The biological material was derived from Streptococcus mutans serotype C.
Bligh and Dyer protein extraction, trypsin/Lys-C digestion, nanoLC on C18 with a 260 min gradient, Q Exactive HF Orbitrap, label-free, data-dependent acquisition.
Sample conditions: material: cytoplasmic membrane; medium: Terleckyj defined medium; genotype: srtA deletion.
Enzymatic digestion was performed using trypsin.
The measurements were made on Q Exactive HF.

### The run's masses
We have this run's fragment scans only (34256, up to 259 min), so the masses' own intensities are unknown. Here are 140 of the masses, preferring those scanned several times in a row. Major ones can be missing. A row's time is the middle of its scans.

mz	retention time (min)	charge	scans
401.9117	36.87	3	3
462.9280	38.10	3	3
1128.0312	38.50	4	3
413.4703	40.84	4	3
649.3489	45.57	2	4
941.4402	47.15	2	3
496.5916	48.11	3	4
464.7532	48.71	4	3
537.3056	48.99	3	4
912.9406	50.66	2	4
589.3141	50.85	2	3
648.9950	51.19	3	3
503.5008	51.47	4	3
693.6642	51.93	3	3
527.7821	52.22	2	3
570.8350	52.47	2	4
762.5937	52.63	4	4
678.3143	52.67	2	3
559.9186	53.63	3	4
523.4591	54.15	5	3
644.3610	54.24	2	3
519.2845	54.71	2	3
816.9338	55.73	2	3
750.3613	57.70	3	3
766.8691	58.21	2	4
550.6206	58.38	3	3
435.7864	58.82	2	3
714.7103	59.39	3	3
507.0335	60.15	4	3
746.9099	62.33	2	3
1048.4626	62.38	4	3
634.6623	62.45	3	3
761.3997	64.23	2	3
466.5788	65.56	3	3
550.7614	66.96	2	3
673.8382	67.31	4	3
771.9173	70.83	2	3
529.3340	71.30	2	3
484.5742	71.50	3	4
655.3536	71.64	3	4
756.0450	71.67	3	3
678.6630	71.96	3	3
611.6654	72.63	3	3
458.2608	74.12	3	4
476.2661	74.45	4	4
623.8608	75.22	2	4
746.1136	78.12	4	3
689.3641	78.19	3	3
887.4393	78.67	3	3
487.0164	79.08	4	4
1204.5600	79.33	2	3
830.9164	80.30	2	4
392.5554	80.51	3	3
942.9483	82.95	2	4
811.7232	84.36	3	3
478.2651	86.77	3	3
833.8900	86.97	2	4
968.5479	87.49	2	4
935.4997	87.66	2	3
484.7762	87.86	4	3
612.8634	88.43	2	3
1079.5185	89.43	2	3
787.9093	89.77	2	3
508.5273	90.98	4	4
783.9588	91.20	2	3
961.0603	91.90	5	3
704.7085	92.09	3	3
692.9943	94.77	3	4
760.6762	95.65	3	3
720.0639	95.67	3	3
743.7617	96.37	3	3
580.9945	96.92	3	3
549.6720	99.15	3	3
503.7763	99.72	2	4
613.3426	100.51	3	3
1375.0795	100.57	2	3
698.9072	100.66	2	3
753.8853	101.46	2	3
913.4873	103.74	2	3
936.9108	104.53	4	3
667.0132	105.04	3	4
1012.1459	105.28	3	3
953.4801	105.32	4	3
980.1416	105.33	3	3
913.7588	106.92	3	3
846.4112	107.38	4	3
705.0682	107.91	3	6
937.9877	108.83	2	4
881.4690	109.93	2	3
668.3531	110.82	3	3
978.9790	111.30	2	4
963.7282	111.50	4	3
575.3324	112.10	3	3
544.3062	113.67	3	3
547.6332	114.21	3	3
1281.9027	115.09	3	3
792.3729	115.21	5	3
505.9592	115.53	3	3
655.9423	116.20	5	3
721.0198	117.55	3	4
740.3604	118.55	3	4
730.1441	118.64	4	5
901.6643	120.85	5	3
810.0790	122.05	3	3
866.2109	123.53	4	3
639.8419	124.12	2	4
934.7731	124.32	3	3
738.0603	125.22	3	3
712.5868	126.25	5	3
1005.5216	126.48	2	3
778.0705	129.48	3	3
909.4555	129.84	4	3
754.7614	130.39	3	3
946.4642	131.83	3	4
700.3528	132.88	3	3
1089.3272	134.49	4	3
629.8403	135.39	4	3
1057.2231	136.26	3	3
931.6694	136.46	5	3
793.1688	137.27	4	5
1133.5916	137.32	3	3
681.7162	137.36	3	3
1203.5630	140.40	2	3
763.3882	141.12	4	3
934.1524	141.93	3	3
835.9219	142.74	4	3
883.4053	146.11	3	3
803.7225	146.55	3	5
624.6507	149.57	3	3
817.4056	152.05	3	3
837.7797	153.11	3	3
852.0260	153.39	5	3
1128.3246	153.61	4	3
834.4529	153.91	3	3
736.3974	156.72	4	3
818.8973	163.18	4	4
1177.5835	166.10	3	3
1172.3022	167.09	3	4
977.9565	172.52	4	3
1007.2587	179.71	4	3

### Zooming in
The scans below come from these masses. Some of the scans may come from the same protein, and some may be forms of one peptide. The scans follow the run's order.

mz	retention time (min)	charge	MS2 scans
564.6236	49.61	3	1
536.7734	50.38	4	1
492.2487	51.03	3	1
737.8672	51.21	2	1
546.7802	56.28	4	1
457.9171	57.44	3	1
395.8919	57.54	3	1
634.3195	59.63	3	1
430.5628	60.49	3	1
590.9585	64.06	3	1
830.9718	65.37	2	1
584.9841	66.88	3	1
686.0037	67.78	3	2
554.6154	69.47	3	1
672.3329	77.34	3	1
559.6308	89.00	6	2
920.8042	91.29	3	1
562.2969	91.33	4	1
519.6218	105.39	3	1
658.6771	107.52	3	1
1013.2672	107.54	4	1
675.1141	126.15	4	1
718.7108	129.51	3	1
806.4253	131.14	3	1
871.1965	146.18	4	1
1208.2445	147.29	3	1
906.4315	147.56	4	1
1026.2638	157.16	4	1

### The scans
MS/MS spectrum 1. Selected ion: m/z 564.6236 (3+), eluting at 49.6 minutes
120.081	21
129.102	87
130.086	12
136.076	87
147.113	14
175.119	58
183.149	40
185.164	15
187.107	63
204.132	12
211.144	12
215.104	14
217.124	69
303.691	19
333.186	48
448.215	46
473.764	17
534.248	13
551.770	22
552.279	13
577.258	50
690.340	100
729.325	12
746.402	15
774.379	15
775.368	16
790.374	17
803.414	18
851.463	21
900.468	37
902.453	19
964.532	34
Interpretation: QTDKGYVPILEN(+0.98)GTR
Confidence: 99%
From: Cell division protein DivIB (divIB, A0AAX1K0R0)
Fragment ions: y1 = 175.119, y3 = 333.186, y4 = 448.215, y5 = 577.258, y6 = 690.340, y7 = 803.414, y8 = 900.468, b7-18 = 774.379, b7-17 = 775.368, internal PI-28 = 183.149, internal PI = 211.144, Imm-Y = 136.076

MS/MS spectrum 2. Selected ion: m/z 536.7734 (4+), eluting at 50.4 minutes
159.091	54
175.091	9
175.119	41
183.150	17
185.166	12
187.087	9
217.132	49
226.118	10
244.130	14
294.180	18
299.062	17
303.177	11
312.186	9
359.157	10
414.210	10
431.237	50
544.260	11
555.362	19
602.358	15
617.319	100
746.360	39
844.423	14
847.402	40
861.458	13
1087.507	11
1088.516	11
Interpretation: DKDTEKQEIPLTEWQQR
Confidence: 99%
From: Cell division protein DivIB (divIB, A0AAX1K0R0)
Fragment ions: y1 = 175.119, y2 = 303.177, y3 = 431.237, y4 = 617.319, y5 = 746.360, y6 = 847.402, b2 = 244.130, b3 = 359.157, b9(2+) = 544.260, y3-17 = 414.210, b2-18 = 226.118, Imm-W = 159.091

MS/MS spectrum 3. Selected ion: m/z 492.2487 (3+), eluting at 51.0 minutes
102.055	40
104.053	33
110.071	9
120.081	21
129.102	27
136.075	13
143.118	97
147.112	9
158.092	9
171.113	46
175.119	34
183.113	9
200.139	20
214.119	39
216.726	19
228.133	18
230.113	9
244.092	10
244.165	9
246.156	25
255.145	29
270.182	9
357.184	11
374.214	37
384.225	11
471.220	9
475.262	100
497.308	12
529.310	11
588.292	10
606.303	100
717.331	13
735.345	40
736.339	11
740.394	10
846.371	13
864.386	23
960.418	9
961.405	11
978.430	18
Interpretation: AVVNLNEEMTQAR
Confidence: 99%
From: Endonuclease MutS2 (mutS2, Q8DSD1)
Fragment ions: y1 = 175.119, y2 = 246.156, y3 = 374.214, y4 = 475.262, y5 = 606.303, y6 = 735.345, y7 = 864.386, y8 = 978.430, b2 = 171.113, b3 = 270.182, b4 = 384.225, b5 = 497.308, b7 = 740.394, y1-17 = 158.092, y3-17 = 357.184, y5-18 = 588.292, y6-18 = 717.331, y7-18 = 846.371, y8-18 = 960.418, y8-17 = 961.405, a2 = 143.118, internal NL-28 = 200.139, internal VN = 214.119, internal NL = 228.133, internal TQ = 230.113, internal NE = 244.092, internal NLNE = 471.220, Imm-E = 102.055, Imm-M = 104.053

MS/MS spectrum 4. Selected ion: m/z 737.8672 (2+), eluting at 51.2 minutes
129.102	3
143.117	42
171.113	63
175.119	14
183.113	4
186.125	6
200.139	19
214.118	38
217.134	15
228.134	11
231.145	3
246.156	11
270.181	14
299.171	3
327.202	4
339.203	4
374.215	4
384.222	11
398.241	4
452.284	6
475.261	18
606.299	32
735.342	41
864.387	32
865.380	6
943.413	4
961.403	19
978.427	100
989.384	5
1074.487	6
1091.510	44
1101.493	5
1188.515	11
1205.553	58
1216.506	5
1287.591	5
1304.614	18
The same neutral mass as scan 3, in a different charge state and at about the same time. Shared peaks include that scan's y1, y2, y3, y4, y5, y6, y7 and y8.
Interpretation: AVVNLNEEMTQAR
Confidence: 99%
From: Endonuclease MutS2 (mutS2, Q8DSD1)
Fragment ions: y1 = 175.119, y2 = 246.156, y3 = 374.215, y4 = 475.261, y5 = 606.299, y6 = 735.342, y7 = 864.387, y8 = 978.427, y9 = 1091.510, y10 = 1205.553, y11 = 1304.614, b2 = 171.113, b3 = 270.181, b4 = 384.222, y8-17 = 961.403, y9-17 = 1074.487, y10-17 = 1188.515, y11-17 = 1287.591, a2 = 143.117, internal VN-28 = 186.125, internal NL-28 = 200.139, internal VN = 214.118, internal NL = 228.134, internal VNL = 327.202

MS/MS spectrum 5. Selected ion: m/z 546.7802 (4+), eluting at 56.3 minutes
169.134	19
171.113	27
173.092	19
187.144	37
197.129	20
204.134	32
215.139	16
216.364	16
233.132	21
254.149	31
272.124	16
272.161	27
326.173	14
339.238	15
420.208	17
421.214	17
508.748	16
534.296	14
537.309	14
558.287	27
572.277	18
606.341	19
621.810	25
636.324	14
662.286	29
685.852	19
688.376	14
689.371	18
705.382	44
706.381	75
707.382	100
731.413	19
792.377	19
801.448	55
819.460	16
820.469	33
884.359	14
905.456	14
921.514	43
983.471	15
Interpretation: KTAEAGLDGVVC(+57.02)SAHEVEAIK
Confidence: 60%
From: Orotidine 5'-phosphate decarboxylase (pyrF, Q8DTV1), if the peptide is right
Fragment ions: y6 = 688.376, y10(2+) = 572.277, y11(2+) = 621.810, b6 = 558.287

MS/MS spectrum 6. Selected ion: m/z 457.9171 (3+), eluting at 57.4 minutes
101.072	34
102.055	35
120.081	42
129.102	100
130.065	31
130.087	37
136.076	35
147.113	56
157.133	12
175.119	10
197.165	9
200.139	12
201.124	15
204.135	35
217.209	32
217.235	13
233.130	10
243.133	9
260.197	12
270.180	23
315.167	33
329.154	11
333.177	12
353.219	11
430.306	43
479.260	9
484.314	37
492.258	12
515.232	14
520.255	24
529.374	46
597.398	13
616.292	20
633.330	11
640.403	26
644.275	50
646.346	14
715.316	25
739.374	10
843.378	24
Interpretation: DGRWEAQVGLIK
Confidence: 99%
From: Endonuclease MutS2 (mutS2, Q8DSD1)
Fragment ions: y1 = 147.113, y2 = 260.197, y4 = 430.306, y5 = 529.374, b3 = 329.154, b4 = 515.232, b5 = 644.275, b6 = 715.316, b7 = 843.378, y1-18 = 129.102, y1-17 = 130.087, y6-17 = 640.403, internal VGL = 270.180, Imm-Q = 101.072, Imm-E = 102.055

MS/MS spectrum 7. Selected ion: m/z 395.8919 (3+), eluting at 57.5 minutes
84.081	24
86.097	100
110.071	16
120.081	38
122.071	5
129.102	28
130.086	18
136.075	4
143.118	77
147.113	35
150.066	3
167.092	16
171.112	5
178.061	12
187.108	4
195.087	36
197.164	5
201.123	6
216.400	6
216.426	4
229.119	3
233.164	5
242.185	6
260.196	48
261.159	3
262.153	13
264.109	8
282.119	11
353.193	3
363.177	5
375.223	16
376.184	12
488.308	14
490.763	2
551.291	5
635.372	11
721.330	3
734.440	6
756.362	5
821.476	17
Interpretation: GLGHSVFLDLK
Confidence: 99%
From: Orotidine 5'-phosphate decarboxylase (pyrF, Q8DTV1)
Fragment ions: y1 = 147.113, y2 = 260.196, y3 = 375.223, y4 = 488.308, y5 = 635.372, y6 = 734.440, y7 = 821.476, b2 = 171.112, b6 = 551.291, y1-18 = 129.102, y1-17 = 130.086, y2-18 = 242.185, a2 = 143.118, internal GH-28 = 167.092, internal SV = 187.108, internal GH = 195.087, internal LD-28 = 201.123, internal LD = 229.119, internal FL-28 = 233.164, internal FL = 261.159, internal GHS-18 = 264.109, internal GHS = 282.119, internal FLD = 376.184, Imm-K-17 = 84.081, Imm-L/I = 86.097, Imm-H = 110.071, Imm-F = 120.081

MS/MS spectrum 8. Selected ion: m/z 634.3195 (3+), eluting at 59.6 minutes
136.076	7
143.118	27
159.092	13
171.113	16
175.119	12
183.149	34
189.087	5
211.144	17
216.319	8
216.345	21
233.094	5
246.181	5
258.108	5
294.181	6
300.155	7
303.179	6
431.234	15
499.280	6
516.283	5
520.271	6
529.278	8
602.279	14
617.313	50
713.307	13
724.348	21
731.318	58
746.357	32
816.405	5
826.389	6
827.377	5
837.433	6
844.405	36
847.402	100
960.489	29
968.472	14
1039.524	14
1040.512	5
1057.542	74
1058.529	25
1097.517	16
Compared with scan 2, this peptide measures about 243.13 Da lighter. Recurring here: that scan's y1, y2, y3, y4, y5 and y6.
Interpretation: DTEKQEIPLTEWQQR
Confidence: 99%
From: Cell division protein DivIB (divIB, A0AAX1K0R0)
Fragment ions: y1 = 175.119, y2 = 303.179, y3 = 431.234, y4 = 617.313, y5 = 746.357, y6 = 847.402, y7 = 960.489, y8 = 1057.542, y8(2+) = 529.278, b5 = 602.279, b6 = 731.318, b7 = 844.405, y8-18 = 1039.524, y8-17 = 1040.512, y8-18(2+) = 520.271, b6-18 = 713.307, b7-18 = 826.389, b7-17 = 827.377, a2 = 189.087, a7 = 816.405, internal IP-28 = 183.149, internal IP = 211.144, internal QE = 258.108, Imm-W = 159.092

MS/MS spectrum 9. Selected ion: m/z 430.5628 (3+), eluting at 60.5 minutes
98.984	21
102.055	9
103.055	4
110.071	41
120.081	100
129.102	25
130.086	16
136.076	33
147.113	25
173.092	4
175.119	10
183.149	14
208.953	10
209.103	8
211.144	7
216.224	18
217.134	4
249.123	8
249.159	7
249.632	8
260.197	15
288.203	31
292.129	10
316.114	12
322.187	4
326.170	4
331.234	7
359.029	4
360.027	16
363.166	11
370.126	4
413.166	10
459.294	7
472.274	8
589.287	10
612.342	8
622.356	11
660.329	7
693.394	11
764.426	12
Interpretation: AEDPIAAYQAIK
Confidence: 99%
From: Orotidine 5'-phosphate decarboxylase (pyrF, Q8DTV1)
Fragment ions: y1 = 147.113, y2 = 260.197, y3 = 331.234, y4 = 459.294, y5 = 622.356, y6 = 693.394, y7 = 764.426, b3 = 316.114, b4 = 413.166, y1-18 = 129.102, y1-17 = 130.086, a2 = 173.092, internal DPI = 326.170, internal AYQ = 363.166, Imm-E = 102.055, Imm-Y = 136.076

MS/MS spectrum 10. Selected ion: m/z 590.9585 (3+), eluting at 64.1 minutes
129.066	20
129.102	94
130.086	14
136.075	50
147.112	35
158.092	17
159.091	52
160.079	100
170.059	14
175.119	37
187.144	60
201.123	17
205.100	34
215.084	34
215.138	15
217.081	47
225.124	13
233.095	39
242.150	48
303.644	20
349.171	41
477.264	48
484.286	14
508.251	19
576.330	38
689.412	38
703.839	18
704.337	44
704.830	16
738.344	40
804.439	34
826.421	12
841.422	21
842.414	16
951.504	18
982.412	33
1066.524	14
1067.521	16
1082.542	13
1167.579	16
Interpretation: MTLQESEFDLVKSDK at M+1
Confidence: 98%
From: Endonuclease MutS2 (mutS2, Q8DSD1)
Fragment ions: y1 = 147.112, y3 = 349.171, y4 = 477.264, y5 = 576.330, y6 = 689.412, y7 = 804.439, y8 = 951.504, y10 = 1167.579, b2 = 233.095, y1-18 = 129.102, y1-17 = 130.086, y12-18(2+) = 703.839, y12-17(2+) = 704.337, b2-18 = 215.084, a2 = 205.100

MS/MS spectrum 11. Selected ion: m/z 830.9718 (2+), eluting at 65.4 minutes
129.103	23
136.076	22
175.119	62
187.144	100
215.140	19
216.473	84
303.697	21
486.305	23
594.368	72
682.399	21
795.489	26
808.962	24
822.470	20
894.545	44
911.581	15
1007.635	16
Interpretation: TIGSDYIVLGRPITR
Confidence: 90%
From: Orotidine 5'-phosphate decarboxylase (pyrF, Q8DTV1)
Fragment ions: y1 = 175.119, y4 = 486.305, y8 = 911.581, y10(2+) = 594.368, b2 = 215.140, y6-17 = 682.399, y7-17 = 795.489, y9-17 = 1007.635, a2 = 187.144, precursor-17(2+) = 822.470, Imm-Y = 136.076

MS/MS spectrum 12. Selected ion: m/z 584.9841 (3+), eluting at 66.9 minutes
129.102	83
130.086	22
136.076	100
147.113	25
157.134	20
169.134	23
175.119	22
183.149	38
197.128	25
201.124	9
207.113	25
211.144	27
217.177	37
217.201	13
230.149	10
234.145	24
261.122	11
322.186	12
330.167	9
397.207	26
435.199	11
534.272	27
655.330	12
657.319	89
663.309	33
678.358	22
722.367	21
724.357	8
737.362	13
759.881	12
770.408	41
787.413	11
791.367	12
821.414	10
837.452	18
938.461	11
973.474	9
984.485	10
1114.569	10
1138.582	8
Interpretation: VPLSEIDTKLPYYSK
Confidence: 99%
From: Cell division protein DivIB (divIB, A0AAX1K0R0)
Fragment ions: y1 = 147.113, y2 = 234.145, y3 = 397.207, y5 = 657.319, y6 = 770.408, y9 = 1114.569, y12(2+) = 722.367, b2 = 197.128, y1-18 = 129.102, y1-17 = 130.086, a2 = 169.134, internal PL-28 = 183.149, internal LS = 201.124, internal PL = 211.144, internal TK = 230.149, internal PY = 261.122, internal LSE = 330.167, internal PLSEID = 655.330, Imm-Y = 136.076

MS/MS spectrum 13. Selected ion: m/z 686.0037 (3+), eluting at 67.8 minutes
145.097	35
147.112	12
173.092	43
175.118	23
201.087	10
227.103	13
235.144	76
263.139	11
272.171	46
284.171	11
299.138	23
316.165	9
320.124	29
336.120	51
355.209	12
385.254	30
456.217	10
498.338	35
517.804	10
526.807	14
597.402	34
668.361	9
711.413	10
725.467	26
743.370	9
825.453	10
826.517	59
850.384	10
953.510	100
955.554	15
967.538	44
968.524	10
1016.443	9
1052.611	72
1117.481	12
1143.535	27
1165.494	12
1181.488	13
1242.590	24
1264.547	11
Interpretation: TAEAGLDGVVC(+57.02)SAHEVEAIK
Confidence: 90%
From: Orotidine 5'-phosphate decarboxylase (pyrF, Q8DTV1)
Fragment ions: y1 = 147.112, y7 = 825.453, y10 = 1143.535, y11 = 1242.590, b2 = 173.092, a2 = 145.097
Probable second peptide in the scan: FGDPETQVILPR (2+, m/z 686.37): y1 = 175.118, y2 = 272.171, b3 = 320.124, y3 = 385.254, y4 = 498.338, y6 = 725.467, y7 = 826.517, y8 = 955.554, y9 = 1052.611

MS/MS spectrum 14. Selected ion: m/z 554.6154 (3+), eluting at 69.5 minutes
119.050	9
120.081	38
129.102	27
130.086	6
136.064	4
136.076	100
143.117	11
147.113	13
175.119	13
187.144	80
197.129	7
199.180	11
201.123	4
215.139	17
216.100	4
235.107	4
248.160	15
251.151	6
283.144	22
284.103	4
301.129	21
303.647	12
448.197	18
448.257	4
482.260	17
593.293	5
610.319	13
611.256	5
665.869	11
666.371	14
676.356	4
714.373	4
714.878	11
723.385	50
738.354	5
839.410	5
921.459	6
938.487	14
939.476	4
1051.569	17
Interpretation: YFYHLSQLQSFTK
Confidence: 99%
From: LysR family transcriptional regulator (IGS65_008350, A0AAX1K2G2)
Fragment ions: y1 = 147.113, y2 = 248.160, y4 = 482.260, y5 = 610.319, y8 = 938.487, y9 = 1051.569, y11(2+) = 676.356, b4 = 611.256, y1-18 = 129.102, y1-17 = 130.086, y5-17 = 593.293, y8-17 = 921.459, a2 = 283.144, internal LS = 201.123, internal SQ = 216.100, internal SF = 235.107, internal HL = 251.151, internal YH = 301.129, internal FYH = 448.197, Imm-F = 120.081, Imm-Y = 136.076

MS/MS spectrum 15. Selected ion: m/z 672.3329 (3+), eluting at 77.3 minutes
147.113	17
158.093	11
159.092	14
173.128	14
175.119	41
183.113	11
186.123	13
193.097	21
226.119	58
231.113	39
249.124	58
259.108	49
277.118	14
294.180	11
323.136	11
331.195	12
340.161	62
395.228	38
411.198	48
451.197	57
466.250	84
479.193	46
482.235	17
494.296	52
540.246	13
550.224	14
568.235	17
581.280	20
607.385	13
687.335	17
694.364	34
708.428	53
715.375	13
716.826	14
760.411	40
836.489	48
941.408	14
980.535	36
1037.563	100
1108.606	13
Interpretation: EFGYAPQNAGGSGATIVTFK
Confidence: 99%
From: Endonuclease MutS2 (mutS2, Q8DSD1)
Fragment ions: y1 = 147.113, y2 = 294.180, y3 = 395.228, y4 = 494.296, y5 = 607.385, y6 = 708.428, y8 = 836.489, y10 = 980.535, y11 = 1037.563, y12 = 1108.606, b2 = 277.118, b5 = 568.235, y15-18(2+) = 715.375, b2-18 = 259.108, b4-18 = 479.193, b5-18 = 550.224, a2 = 249.124, a5 = 540.246, internal PQ = 226.119, internal PQN = 340.161, internal APQN = 411.198

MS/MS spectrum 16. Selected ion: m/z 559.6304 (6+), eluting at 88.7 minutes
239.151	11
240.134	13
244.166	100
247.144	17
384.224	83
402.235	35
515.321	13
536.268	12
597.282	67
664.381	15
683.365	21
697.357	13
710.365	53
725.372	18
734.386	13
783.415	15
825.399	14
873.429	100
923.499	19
Interpretation: unknown

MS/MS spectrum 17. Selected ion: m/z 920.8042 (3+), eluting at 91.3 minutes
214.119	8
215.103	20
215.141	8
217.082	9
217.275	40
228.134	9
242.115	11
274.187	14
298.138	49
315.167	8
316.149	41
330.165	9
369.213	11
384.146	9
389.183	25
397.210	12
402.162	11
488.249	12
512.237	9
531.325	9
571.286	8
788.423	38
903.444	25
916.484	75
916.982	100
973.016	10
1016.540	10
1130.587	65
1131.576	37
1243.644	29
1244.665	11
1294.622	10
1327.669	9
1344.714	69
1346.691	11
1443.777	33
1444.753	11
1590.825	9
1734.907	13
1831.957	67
Interpretation: VDTVNASELPGSFVTINLDQEKEVR
Confidence: 99%
From: Cell division protein DivIB (divIB, A0AAX1K0R0)
Fragment ions: y2 = 274.187, y4 = 531.325, y6 = 788.423, y7 = 903.444, y8 = 1016.540, y9 = 1130.587, y10 = 1243.644, y11 = 1344.714, y12 = 1443.777, y13 = 1590.825, y15 = 1734.907, y16 = 1831.957, y16(2+) = 916.484, y17(2+) = 973.016, b2 = 215.103, b3 = 316.149, y11-17 = 1327.669, b3-18 = 298.138, b4-18 = 397.210, b5-17 = 512.237, internal VN = 214.119, internal TI = 215.141, internal DT = 217.082, internal IN = 228.134, internal PGS = 242.115, internal TVN = 315.167, internal SEL = 330.165, internal PGSF = 389.183, internal NASE = 402.162, internal PGSFV = 488.249, y16(2+) M+1 = 916.982

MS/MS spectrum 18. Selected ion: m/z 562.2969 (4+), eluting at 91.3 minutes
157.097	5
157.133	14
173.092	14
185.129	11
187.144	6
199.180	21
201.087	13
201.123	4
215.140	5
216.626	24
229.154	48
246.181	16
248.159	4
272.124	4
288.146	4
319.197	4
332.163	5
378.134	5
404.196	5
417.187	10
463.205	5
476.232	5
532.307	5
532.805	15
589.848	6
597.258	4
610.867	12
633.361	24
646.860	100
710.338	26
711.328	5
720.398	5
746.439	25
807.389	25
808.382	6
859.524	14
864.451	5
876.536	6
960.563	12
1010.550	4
Interpretation: MREPRPLIALDFPSFDDVK
Confidence: 90%
From: Orotidine 5'-phosphate decarboxylase (pyrF, Q8DTV1)
Fragment ions: y2 = 246.181, y4 = 476.232, y6 = 710.338, y7 = 807.389, y7(2+) = 404.196, b2 = 288.146, b3 = 417.187, b9(2+) = 532.805, b11(2+) = 646.860, b12(2+) = 720.398, y2-17 = 229.154, internal IA-28 = 157.133, internal IA = 185.129, internal FPS = 332.163
Probable second peptide in the scan: AEALDNITILTNVATK (3+, m/z 562.98): b2 = 201.087, y2 = 248.159, b3 = 272.124, y3 = 319.197, y5 = 532.307, y7 = 746.439, y8 = 859.524

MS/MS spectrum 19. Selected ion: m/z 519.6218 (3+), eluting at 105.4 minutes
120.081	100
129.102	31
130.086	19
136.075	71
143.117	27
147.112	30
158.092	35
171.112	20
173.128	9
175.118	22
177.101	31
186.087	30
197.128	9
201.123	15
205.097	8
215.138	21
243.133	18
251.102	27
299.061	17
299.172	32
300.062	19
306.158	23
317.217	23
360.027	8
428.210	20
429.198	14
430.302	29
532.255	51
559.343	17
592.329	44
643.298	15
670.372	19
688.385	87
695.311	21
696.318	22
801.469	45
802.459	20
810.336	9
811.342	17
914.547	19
Interpretation: NAIESQLIEELGIK
Confidence: 99%
From: Cell division protein DivIB (divIB, A0AAX1K0R0)
Fragment ions: y1 = 147.112, y3 = 317.217, y4 = 430.302, y5 = 559.343, y6 = 688.385, y7 = 801.469, y8 = 914.547, b2 = 186.087, b3 = 299.172, b4 = 428.210, b6 = 643.298, y1-18 = 129.102, y1-17 = 130.086, y6-18 = 670.372, a2 = 158.092, internal EELG = 429.198

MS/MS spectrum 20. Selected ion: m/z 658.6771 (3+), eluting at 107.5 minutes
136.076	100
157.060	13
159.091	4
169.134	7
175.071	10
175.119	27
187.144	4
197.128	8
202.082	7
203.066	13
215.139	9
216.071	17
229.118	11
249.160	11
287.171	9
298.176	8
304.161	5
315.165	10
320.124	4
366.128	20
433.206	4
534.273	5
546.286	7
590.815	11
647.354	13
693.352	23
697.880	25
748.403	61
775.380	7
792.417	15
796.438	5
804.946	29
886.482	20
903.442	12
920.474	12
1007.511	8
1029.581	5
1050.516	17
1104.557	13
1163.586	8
Interpretation: SDYLTTLLFQANRFER
Confidence: 99%
From: Cell division protein DivIB (divIB, A0AAX1K0R0)
Fragment ions: y1 = 175.119, y2 = 304.161, y6 = 792.417, y7 = 920.474, y8(2+) = 534.273, y9(2+) = 590.815, y10(2+) = 647.354, y11(2+) = 697.880, y12(2+) = 748.403, y13(2+) = 804.946, y14(2+) = 886.482, b2 = 203.066, b3 = 366.128, y6-17 = 775.380, y7-17 = 903.442, y8-17 = 1050.516, y9-17 = 1163.586, y13-17(2+) = 796.438, a2 = 175.071, internal LT-28 = 187.144, internal LT-18 = 197.128, internal LT = 215.139, Imm-Y = 136.076
Probable second peptide in the scan: SGGLVEVLNPSQVFLEER (3+, m/z 658.35): b3 = 202.082, b4 = 315.165, y3 = 433.206, y4 = 546.286, y5 = 693.352, y8 = 1007.511

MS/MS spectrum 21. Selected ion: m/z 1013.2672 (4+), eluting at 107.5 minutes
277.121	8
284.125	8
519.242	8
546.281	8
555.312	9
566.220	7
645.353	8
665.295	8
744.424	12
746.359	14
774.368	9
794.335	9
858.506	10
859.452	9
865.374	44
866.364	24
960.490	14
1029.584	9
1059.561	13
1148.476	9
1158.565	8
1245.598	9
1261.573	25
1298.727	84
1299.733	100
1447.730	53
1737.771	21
Interpretation: QTDKGYVPILEN(+0.98)GTRVDTVNASELPGSFVTINLDQEK at M+1
Confidence: 30%
Competing matches: QTDKGYVPILENGTRVDTVNASELPGSFVTINLDQEK at M+2 (20%); QTDKGYVPILENGTRVDTVN(+0.98)ASELPGSFVTINLDQEK at M+1 (5%)
From: Cell division protein DivIB (divIB, A0AAX1K0R0), if the peptide is right
Fragment ions, assuming the first: y4 = 519.242, y6 = 746.359, y7 = 859.452, y8 = 960.490, y9 = 1059.561, y13 = 1447.730, b7-18 = 774.368

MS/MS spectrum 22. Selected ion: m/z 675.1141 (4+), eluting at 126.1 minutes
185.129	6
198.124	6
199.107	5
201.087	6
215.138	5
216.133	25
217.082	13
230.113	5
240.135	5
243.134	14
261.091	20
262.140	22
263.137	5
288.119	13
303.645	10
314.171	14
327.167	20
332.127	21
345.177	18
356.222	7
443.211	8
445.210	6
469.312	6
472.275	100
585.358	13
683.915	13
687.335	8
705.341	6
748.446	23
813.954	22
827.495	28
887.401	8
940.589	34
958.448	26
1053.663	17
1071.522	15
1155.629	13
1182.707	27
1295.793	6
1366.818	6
Interpretation: SKEPTQTDALMEALEIINKLPLDK
Confidence: 99%
From: DUF4071 domain-containing protein (SMU_606, Q8DV93)
Fragment ions: y2 = 262.140, y4 = 472.275, y5 = 585.358, y7 = 827.495, y8 = 940.589, y9 = 1053.663, y10 = 1182.707, y11 = 1295.793, y12 = 1366.818, y12(2+) = 683.915, y13(2+) = 748.446, y14(2+) = 813.954, b2 = 216.133, b3 = 345.177, b8 = 887.401, b9 = 958.448, b10 = 1071.522, b2-18 = 198.124, b2-17 = 199.107, b3-18 = 327.167, b5-18(2+) = 263.137, internal AL = 185.129, internal EA = 201.087, internal LE-28 = 215.138, internal TD = 217.082, internal TQ = 230.113, internal LE = 243.134, internal ME = 261.091, internal TDA = 288.119, internal EAL = 314.171, internal MEA = 332.127, internal EALE = 443.211, internal ALME = 445.210, internal IINK = 469.312

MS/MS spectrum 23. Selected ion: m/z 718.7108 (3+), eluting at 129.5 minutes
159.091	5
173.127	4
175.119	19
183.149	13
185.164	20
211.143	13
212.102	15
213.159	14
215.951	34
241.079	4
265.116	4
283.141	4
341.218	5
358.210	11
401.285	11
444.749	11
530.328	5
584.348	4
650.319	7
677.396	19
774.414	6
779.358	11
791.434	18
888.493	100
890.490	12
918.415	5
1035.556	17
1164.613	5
Interpretation: VIQPLFYEEFPNFELIR
Confidence: 99%
From: DUF4071 domain-containing protein (SMU_606, Q8DV93)
Fragment ions: y1 = 175.119, y3 = 401.285, y4 = 530.328, y5 = 677.396, y6 = 791.434, y7 = 888.493, y7(2+) = 444.749, y8 = 1035.556, y9 = 1164.613, b2 = 213.159, b3 = 341.218, y6-17 = 774.414, a2 = 185.164, internal PL-28 = 183.149, internal PL = 211.143, internal PN = 212.102, internal PLF = 358.210, internal PLFYE = 650.319, internal PLFYEE = 779.358

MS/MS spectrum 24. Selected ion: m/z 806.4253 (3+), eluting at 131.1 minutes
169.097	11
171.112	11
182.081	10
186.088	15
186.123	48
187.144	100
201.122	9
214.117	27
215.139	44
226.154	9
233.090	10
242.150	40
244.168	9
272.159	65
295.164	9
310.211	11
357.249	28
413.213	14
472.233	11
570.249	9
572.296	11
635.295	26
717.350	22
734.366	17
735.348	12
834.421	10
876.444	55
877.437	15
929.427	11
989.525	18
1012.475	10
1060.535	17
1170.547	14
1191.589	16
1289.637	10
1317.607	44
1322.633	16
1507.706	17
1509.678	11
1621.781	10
Interpretation: TIGIIGGGQLGQMMAIAAVYMGHK
Confidence: 90%
From: N5-carboxyaminoimidazole ribonucleotide synthase (purK, Q8DWJ4)
Fragment ions: y4 = 472.233, y5 = 635.295, y6 = 734.366, y8 = 876.444, y9 = 989.525, y11 = 1191.589, y12 = 1322.633, y14 = 1507.706, b2 = 215.139, b3 = 272.159, y6-17 = 717.350, a2 = 187.144, a3 = 244.168, internal IG = 171.112, internal GQ = 186.088, internal QL = 242.150

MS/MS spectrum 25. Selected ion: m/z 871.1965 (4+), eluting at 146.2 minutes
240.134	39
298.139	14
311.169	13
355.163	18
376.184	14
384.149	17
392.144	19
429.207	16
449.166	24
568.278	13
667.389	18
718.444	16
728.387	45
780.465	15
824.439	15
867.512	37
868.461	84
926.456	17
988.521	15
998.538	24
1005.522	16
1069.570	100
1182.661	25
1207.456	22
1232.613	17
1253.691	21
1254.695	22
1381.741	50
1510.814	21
Interpretation: ANKDSLVLFDELGAGTDPQEGAALAMSILEHLR
Confidence: 90%
From: Endonuclease MutS2 (mutS2, Q8DSD1)
Fragment ions: y5 = 667.389, y6 = 780.465, y7 = 867.512, y8 = 998.538, y9 = 1069.570, y10 = 1182.661, y11 = 1253.691, y13 = 1381.741, y14 = 1510.814, y16(2+) = 868.461, b4 = 429.207, b7 = 728.387, b11 = 1232.613, b8-17 = 824.439, internal LFD = 376.184, internal FDE = 392.144, y11 M+1 = 1254.695

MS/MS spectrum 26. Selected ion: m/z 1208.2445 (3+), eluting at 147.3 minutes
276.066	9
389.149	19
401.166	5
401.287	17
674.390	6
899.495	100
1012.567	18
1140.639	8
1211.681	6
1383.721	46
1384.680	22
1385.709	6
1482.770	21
Interpretation: C(+57.02)DLLTYEFENVDADGLDAVVGDAQLPQGTDLLR
Confidence: 90%
From: N5-carboxyaminoimidazole ribonucleotide synthase (purK, Q8DWJ4)
Fragment ions: y3 = 401.287, y6 = 674.390, y8 = 899.495, y9 = 1012.567, y10 = 1140.639, y11 = 1211.681, y13 = 1383.721, y14 = 1482.770, b2 = 276.066, b3 = 389.149, internal VDAD = 401.166

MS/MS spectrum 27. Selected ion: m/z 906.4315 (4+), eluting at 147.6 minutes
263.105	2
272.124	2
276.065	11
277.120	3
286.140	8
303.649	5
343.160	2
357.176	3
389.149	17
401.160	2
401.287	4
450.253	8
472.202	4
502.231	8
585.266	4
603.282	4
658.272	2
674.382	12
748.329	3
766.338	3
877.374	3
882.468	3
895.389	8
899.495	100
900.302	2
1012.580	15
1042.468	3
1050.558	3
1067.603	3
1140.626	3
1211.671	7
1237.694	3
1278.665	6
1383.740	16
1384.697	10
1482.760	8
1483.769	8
The same neutral mass as scan 26, in a different charge state and at about the same time. The peaks in common include scan 26's b3, y3, y6, y8, y9, y10, y11 and y13.
Interpretation: C(+57.02)DLLTYEFENVDADGLDAVVGDAQLPQGTDLLR
Confidence: 90%
From: N5-carboxyaminoimidazole ribonucleotide synthase (purK, Q8DWJ4)
Fragment ions: y3 = 401.287, y6 = 674.382, y8 = 899.495, y8(2+) = 450.253, y9 = 1012.580, y10 = 1140.626, y11 = 1211.671, y13 = 1383.740, b2 = 276.065, b3 = 389.149, b4 = 502.231, b5 = 603.282, b6 = 766.338, b7 = 895.389, b8 = 1042.468, y8-17 = 882.468, b5-18 = 585.266, b6-18 = 748.329, b7-18 = 877.374, internal VGD = 272.124, internal EF = 277.120, internal VDA = 286.140, internal ENV = 343.160, internal ADGL = 357.176

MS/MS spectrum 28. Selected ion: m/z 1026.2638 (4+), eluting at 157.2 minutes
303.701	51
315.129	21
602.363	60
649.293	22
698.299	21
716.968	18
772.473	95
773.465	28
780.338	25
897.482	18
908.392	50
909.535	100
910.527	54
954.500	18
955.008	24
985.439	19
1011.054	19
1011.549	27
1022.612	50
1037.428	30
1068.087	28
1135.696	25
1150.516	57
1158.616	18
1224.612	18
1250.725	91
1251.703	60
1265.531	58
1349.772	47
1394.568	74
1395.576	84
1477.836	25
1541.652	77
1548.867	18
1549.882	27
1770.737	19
Interpretation: RYEEAMQELDEFIDQALLNNMAQVDIIHGIGTGVIR
Confidence: 99%
From: Endonuclease MutS2 (mutS2, Q8DSD1)
Fragment ions: y6 = 602.363, y8 = 772.473, y9 = 909.535, y10 = 1022.612, y11 = 1135.696, y12 = 1250.725, y13 = 1349.772, y14 = 1477.836, y15 = 1548.867, y17(2+) = 897.482, y18(2+) = 954.500, y19(2+) = 1011.054, b5 = 649.293, b6 = 780.338, b7 = 908.392, b8 = 1037.428, b9 = 1150.516, b10 = 1265.531, b11 = 1394.568, b12 = 1541.652, y22-17(2+) = 1158.616, internal DQA = 315.129, y18(2+) M+1 = 955.008, y19(2+) M+1 = 1011.549, b11 M+1 = 1395.576, y15 M+1 = 1549.882

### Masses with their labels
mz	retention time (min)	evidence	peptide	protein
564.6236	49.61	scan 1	QTDKGYVPILEN(+0.98)GTR	divIB
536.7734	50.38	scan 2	DKDTEKQEIPLTEWQQR	divIB
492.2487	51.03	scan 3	AVVNLNEEMTQAR	mutS2
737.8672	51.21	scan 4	AVVNLNEEMTQAR	mutS2
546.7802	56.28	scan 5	KTAEAGLDGVVC(+57.02)SAHEVEAIK (uncertain)	pyrF, if the peptide is right
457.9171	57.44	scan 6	DGRWEAQVGLIK	mutS2
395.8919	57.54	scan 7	GLGHSVFLDLK	pyrF
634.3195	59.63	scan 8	DTEKQEIPLTEWQQR	divIB
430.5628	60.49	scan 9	AEDPIAAYQAIK	pyrF
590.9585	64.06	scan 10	MTLQESEFDLVKSDK at M+1	mutS2
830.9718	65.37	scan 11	TIGSDYIVLGRPITR	pyrF
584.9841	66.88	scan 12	VPLSEIDTKLPYYSK	divIB
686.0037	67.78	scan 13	TAEAGLDGVVC(+57.02)SAHEVEAIK	pyrF
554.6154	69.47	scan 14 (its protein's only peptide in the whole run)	YFYHLSQLQSFTK	LysR family transcriptional regulator (A0AAX1K2G2) (rests on one peptide)
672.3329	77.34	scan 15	EFGYAPQNAGGSGATIVTFK	mutS2
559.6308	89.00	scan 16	unlabelled	-
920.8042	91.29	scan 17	VDTVNASELPGSFVTINLDQEKEVR	divIB
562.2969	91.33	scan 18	MREPRPLIALDFPSFDDVK	pyrF
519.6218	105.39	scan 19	NAIESQLIEELGIK	divIB
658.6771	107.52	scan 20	SDYLTTLLFQANRFER	divIB
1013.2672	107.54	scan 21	QTDKGYVPILEN(+0.98)GTRVDTVNASELPGSFVTINLDQEK at M+1 (only a guess)	divIB, if the peptide is right
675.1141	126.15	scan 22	SKEPTQTDALMEALEIINKLPLDK	DUF4071 domain-containing protein (Q8DV93)
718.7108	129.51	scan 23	VIQPLFYEEFPNFELIR	DUF4071 domain-containing protein (Q8DV93)
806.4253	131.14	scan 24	TIGIIGGGQLGQMMAIAAVYMGHK	purK
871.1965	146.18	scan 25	ANKDSLVLFDELGAGTDPQEGAALAMSILEHLR	mutS2
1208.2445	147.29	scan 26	C(+57.02)DLLTYEFENVDADGLDAVVGDAQLPQGTDLLR	purK
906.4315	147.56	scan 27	C(+57.02)DLLTYEFENVDADGLDAVVGDAQLPQGTDLLR	purK
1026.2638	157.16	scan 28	RYEEAMQELDEFIDQALLNNMAQVDIIHGIGTGVIR	mutS2

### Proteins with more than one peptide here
- Scans 1, 2, 8, 12, 17, 19 and 20: 7 peptides of Cell division protein DivIB (divIB, A0AAX1K0R0). These scans cover residues 4-20, 138-151, 153-168, 204-243 and 287-301 of its 374 residues. Scan 21 may belong here too.
- Scans 3, 4, 6, 10, 15, 25 and 28: 6 peptides of Endonuclease MutS2 (mutS2, Q8DSD1). These scans cover residues 224-236, 399-431, 651-677, 707-742 and 757-776 of its 776 residues.
- Scans 7, 9, 11, 13 and 18: 5 peptides of Orotidine 5'-phosphate decarboxylase (pyrF, Q8DTV1). These scans cover residues 1-19, 53-63, 145-164 and 199-225 of its 230 residues. Scan 5 may belong here too.
- Scans 22 and 23: 2 peptides of DUF4071 domain-containing protein (SMU_606, Q8DV93). These scans cover residues 34-50 and 240-263 of its 415 residues.
- Scans 24, 26 and 27: 2 peptides of N5-carboxyaminoimidazole ribonucleotide synthase (purK, Q8DWJ4). These scans cover residues 6-29 and 65-97 of its 363 residues.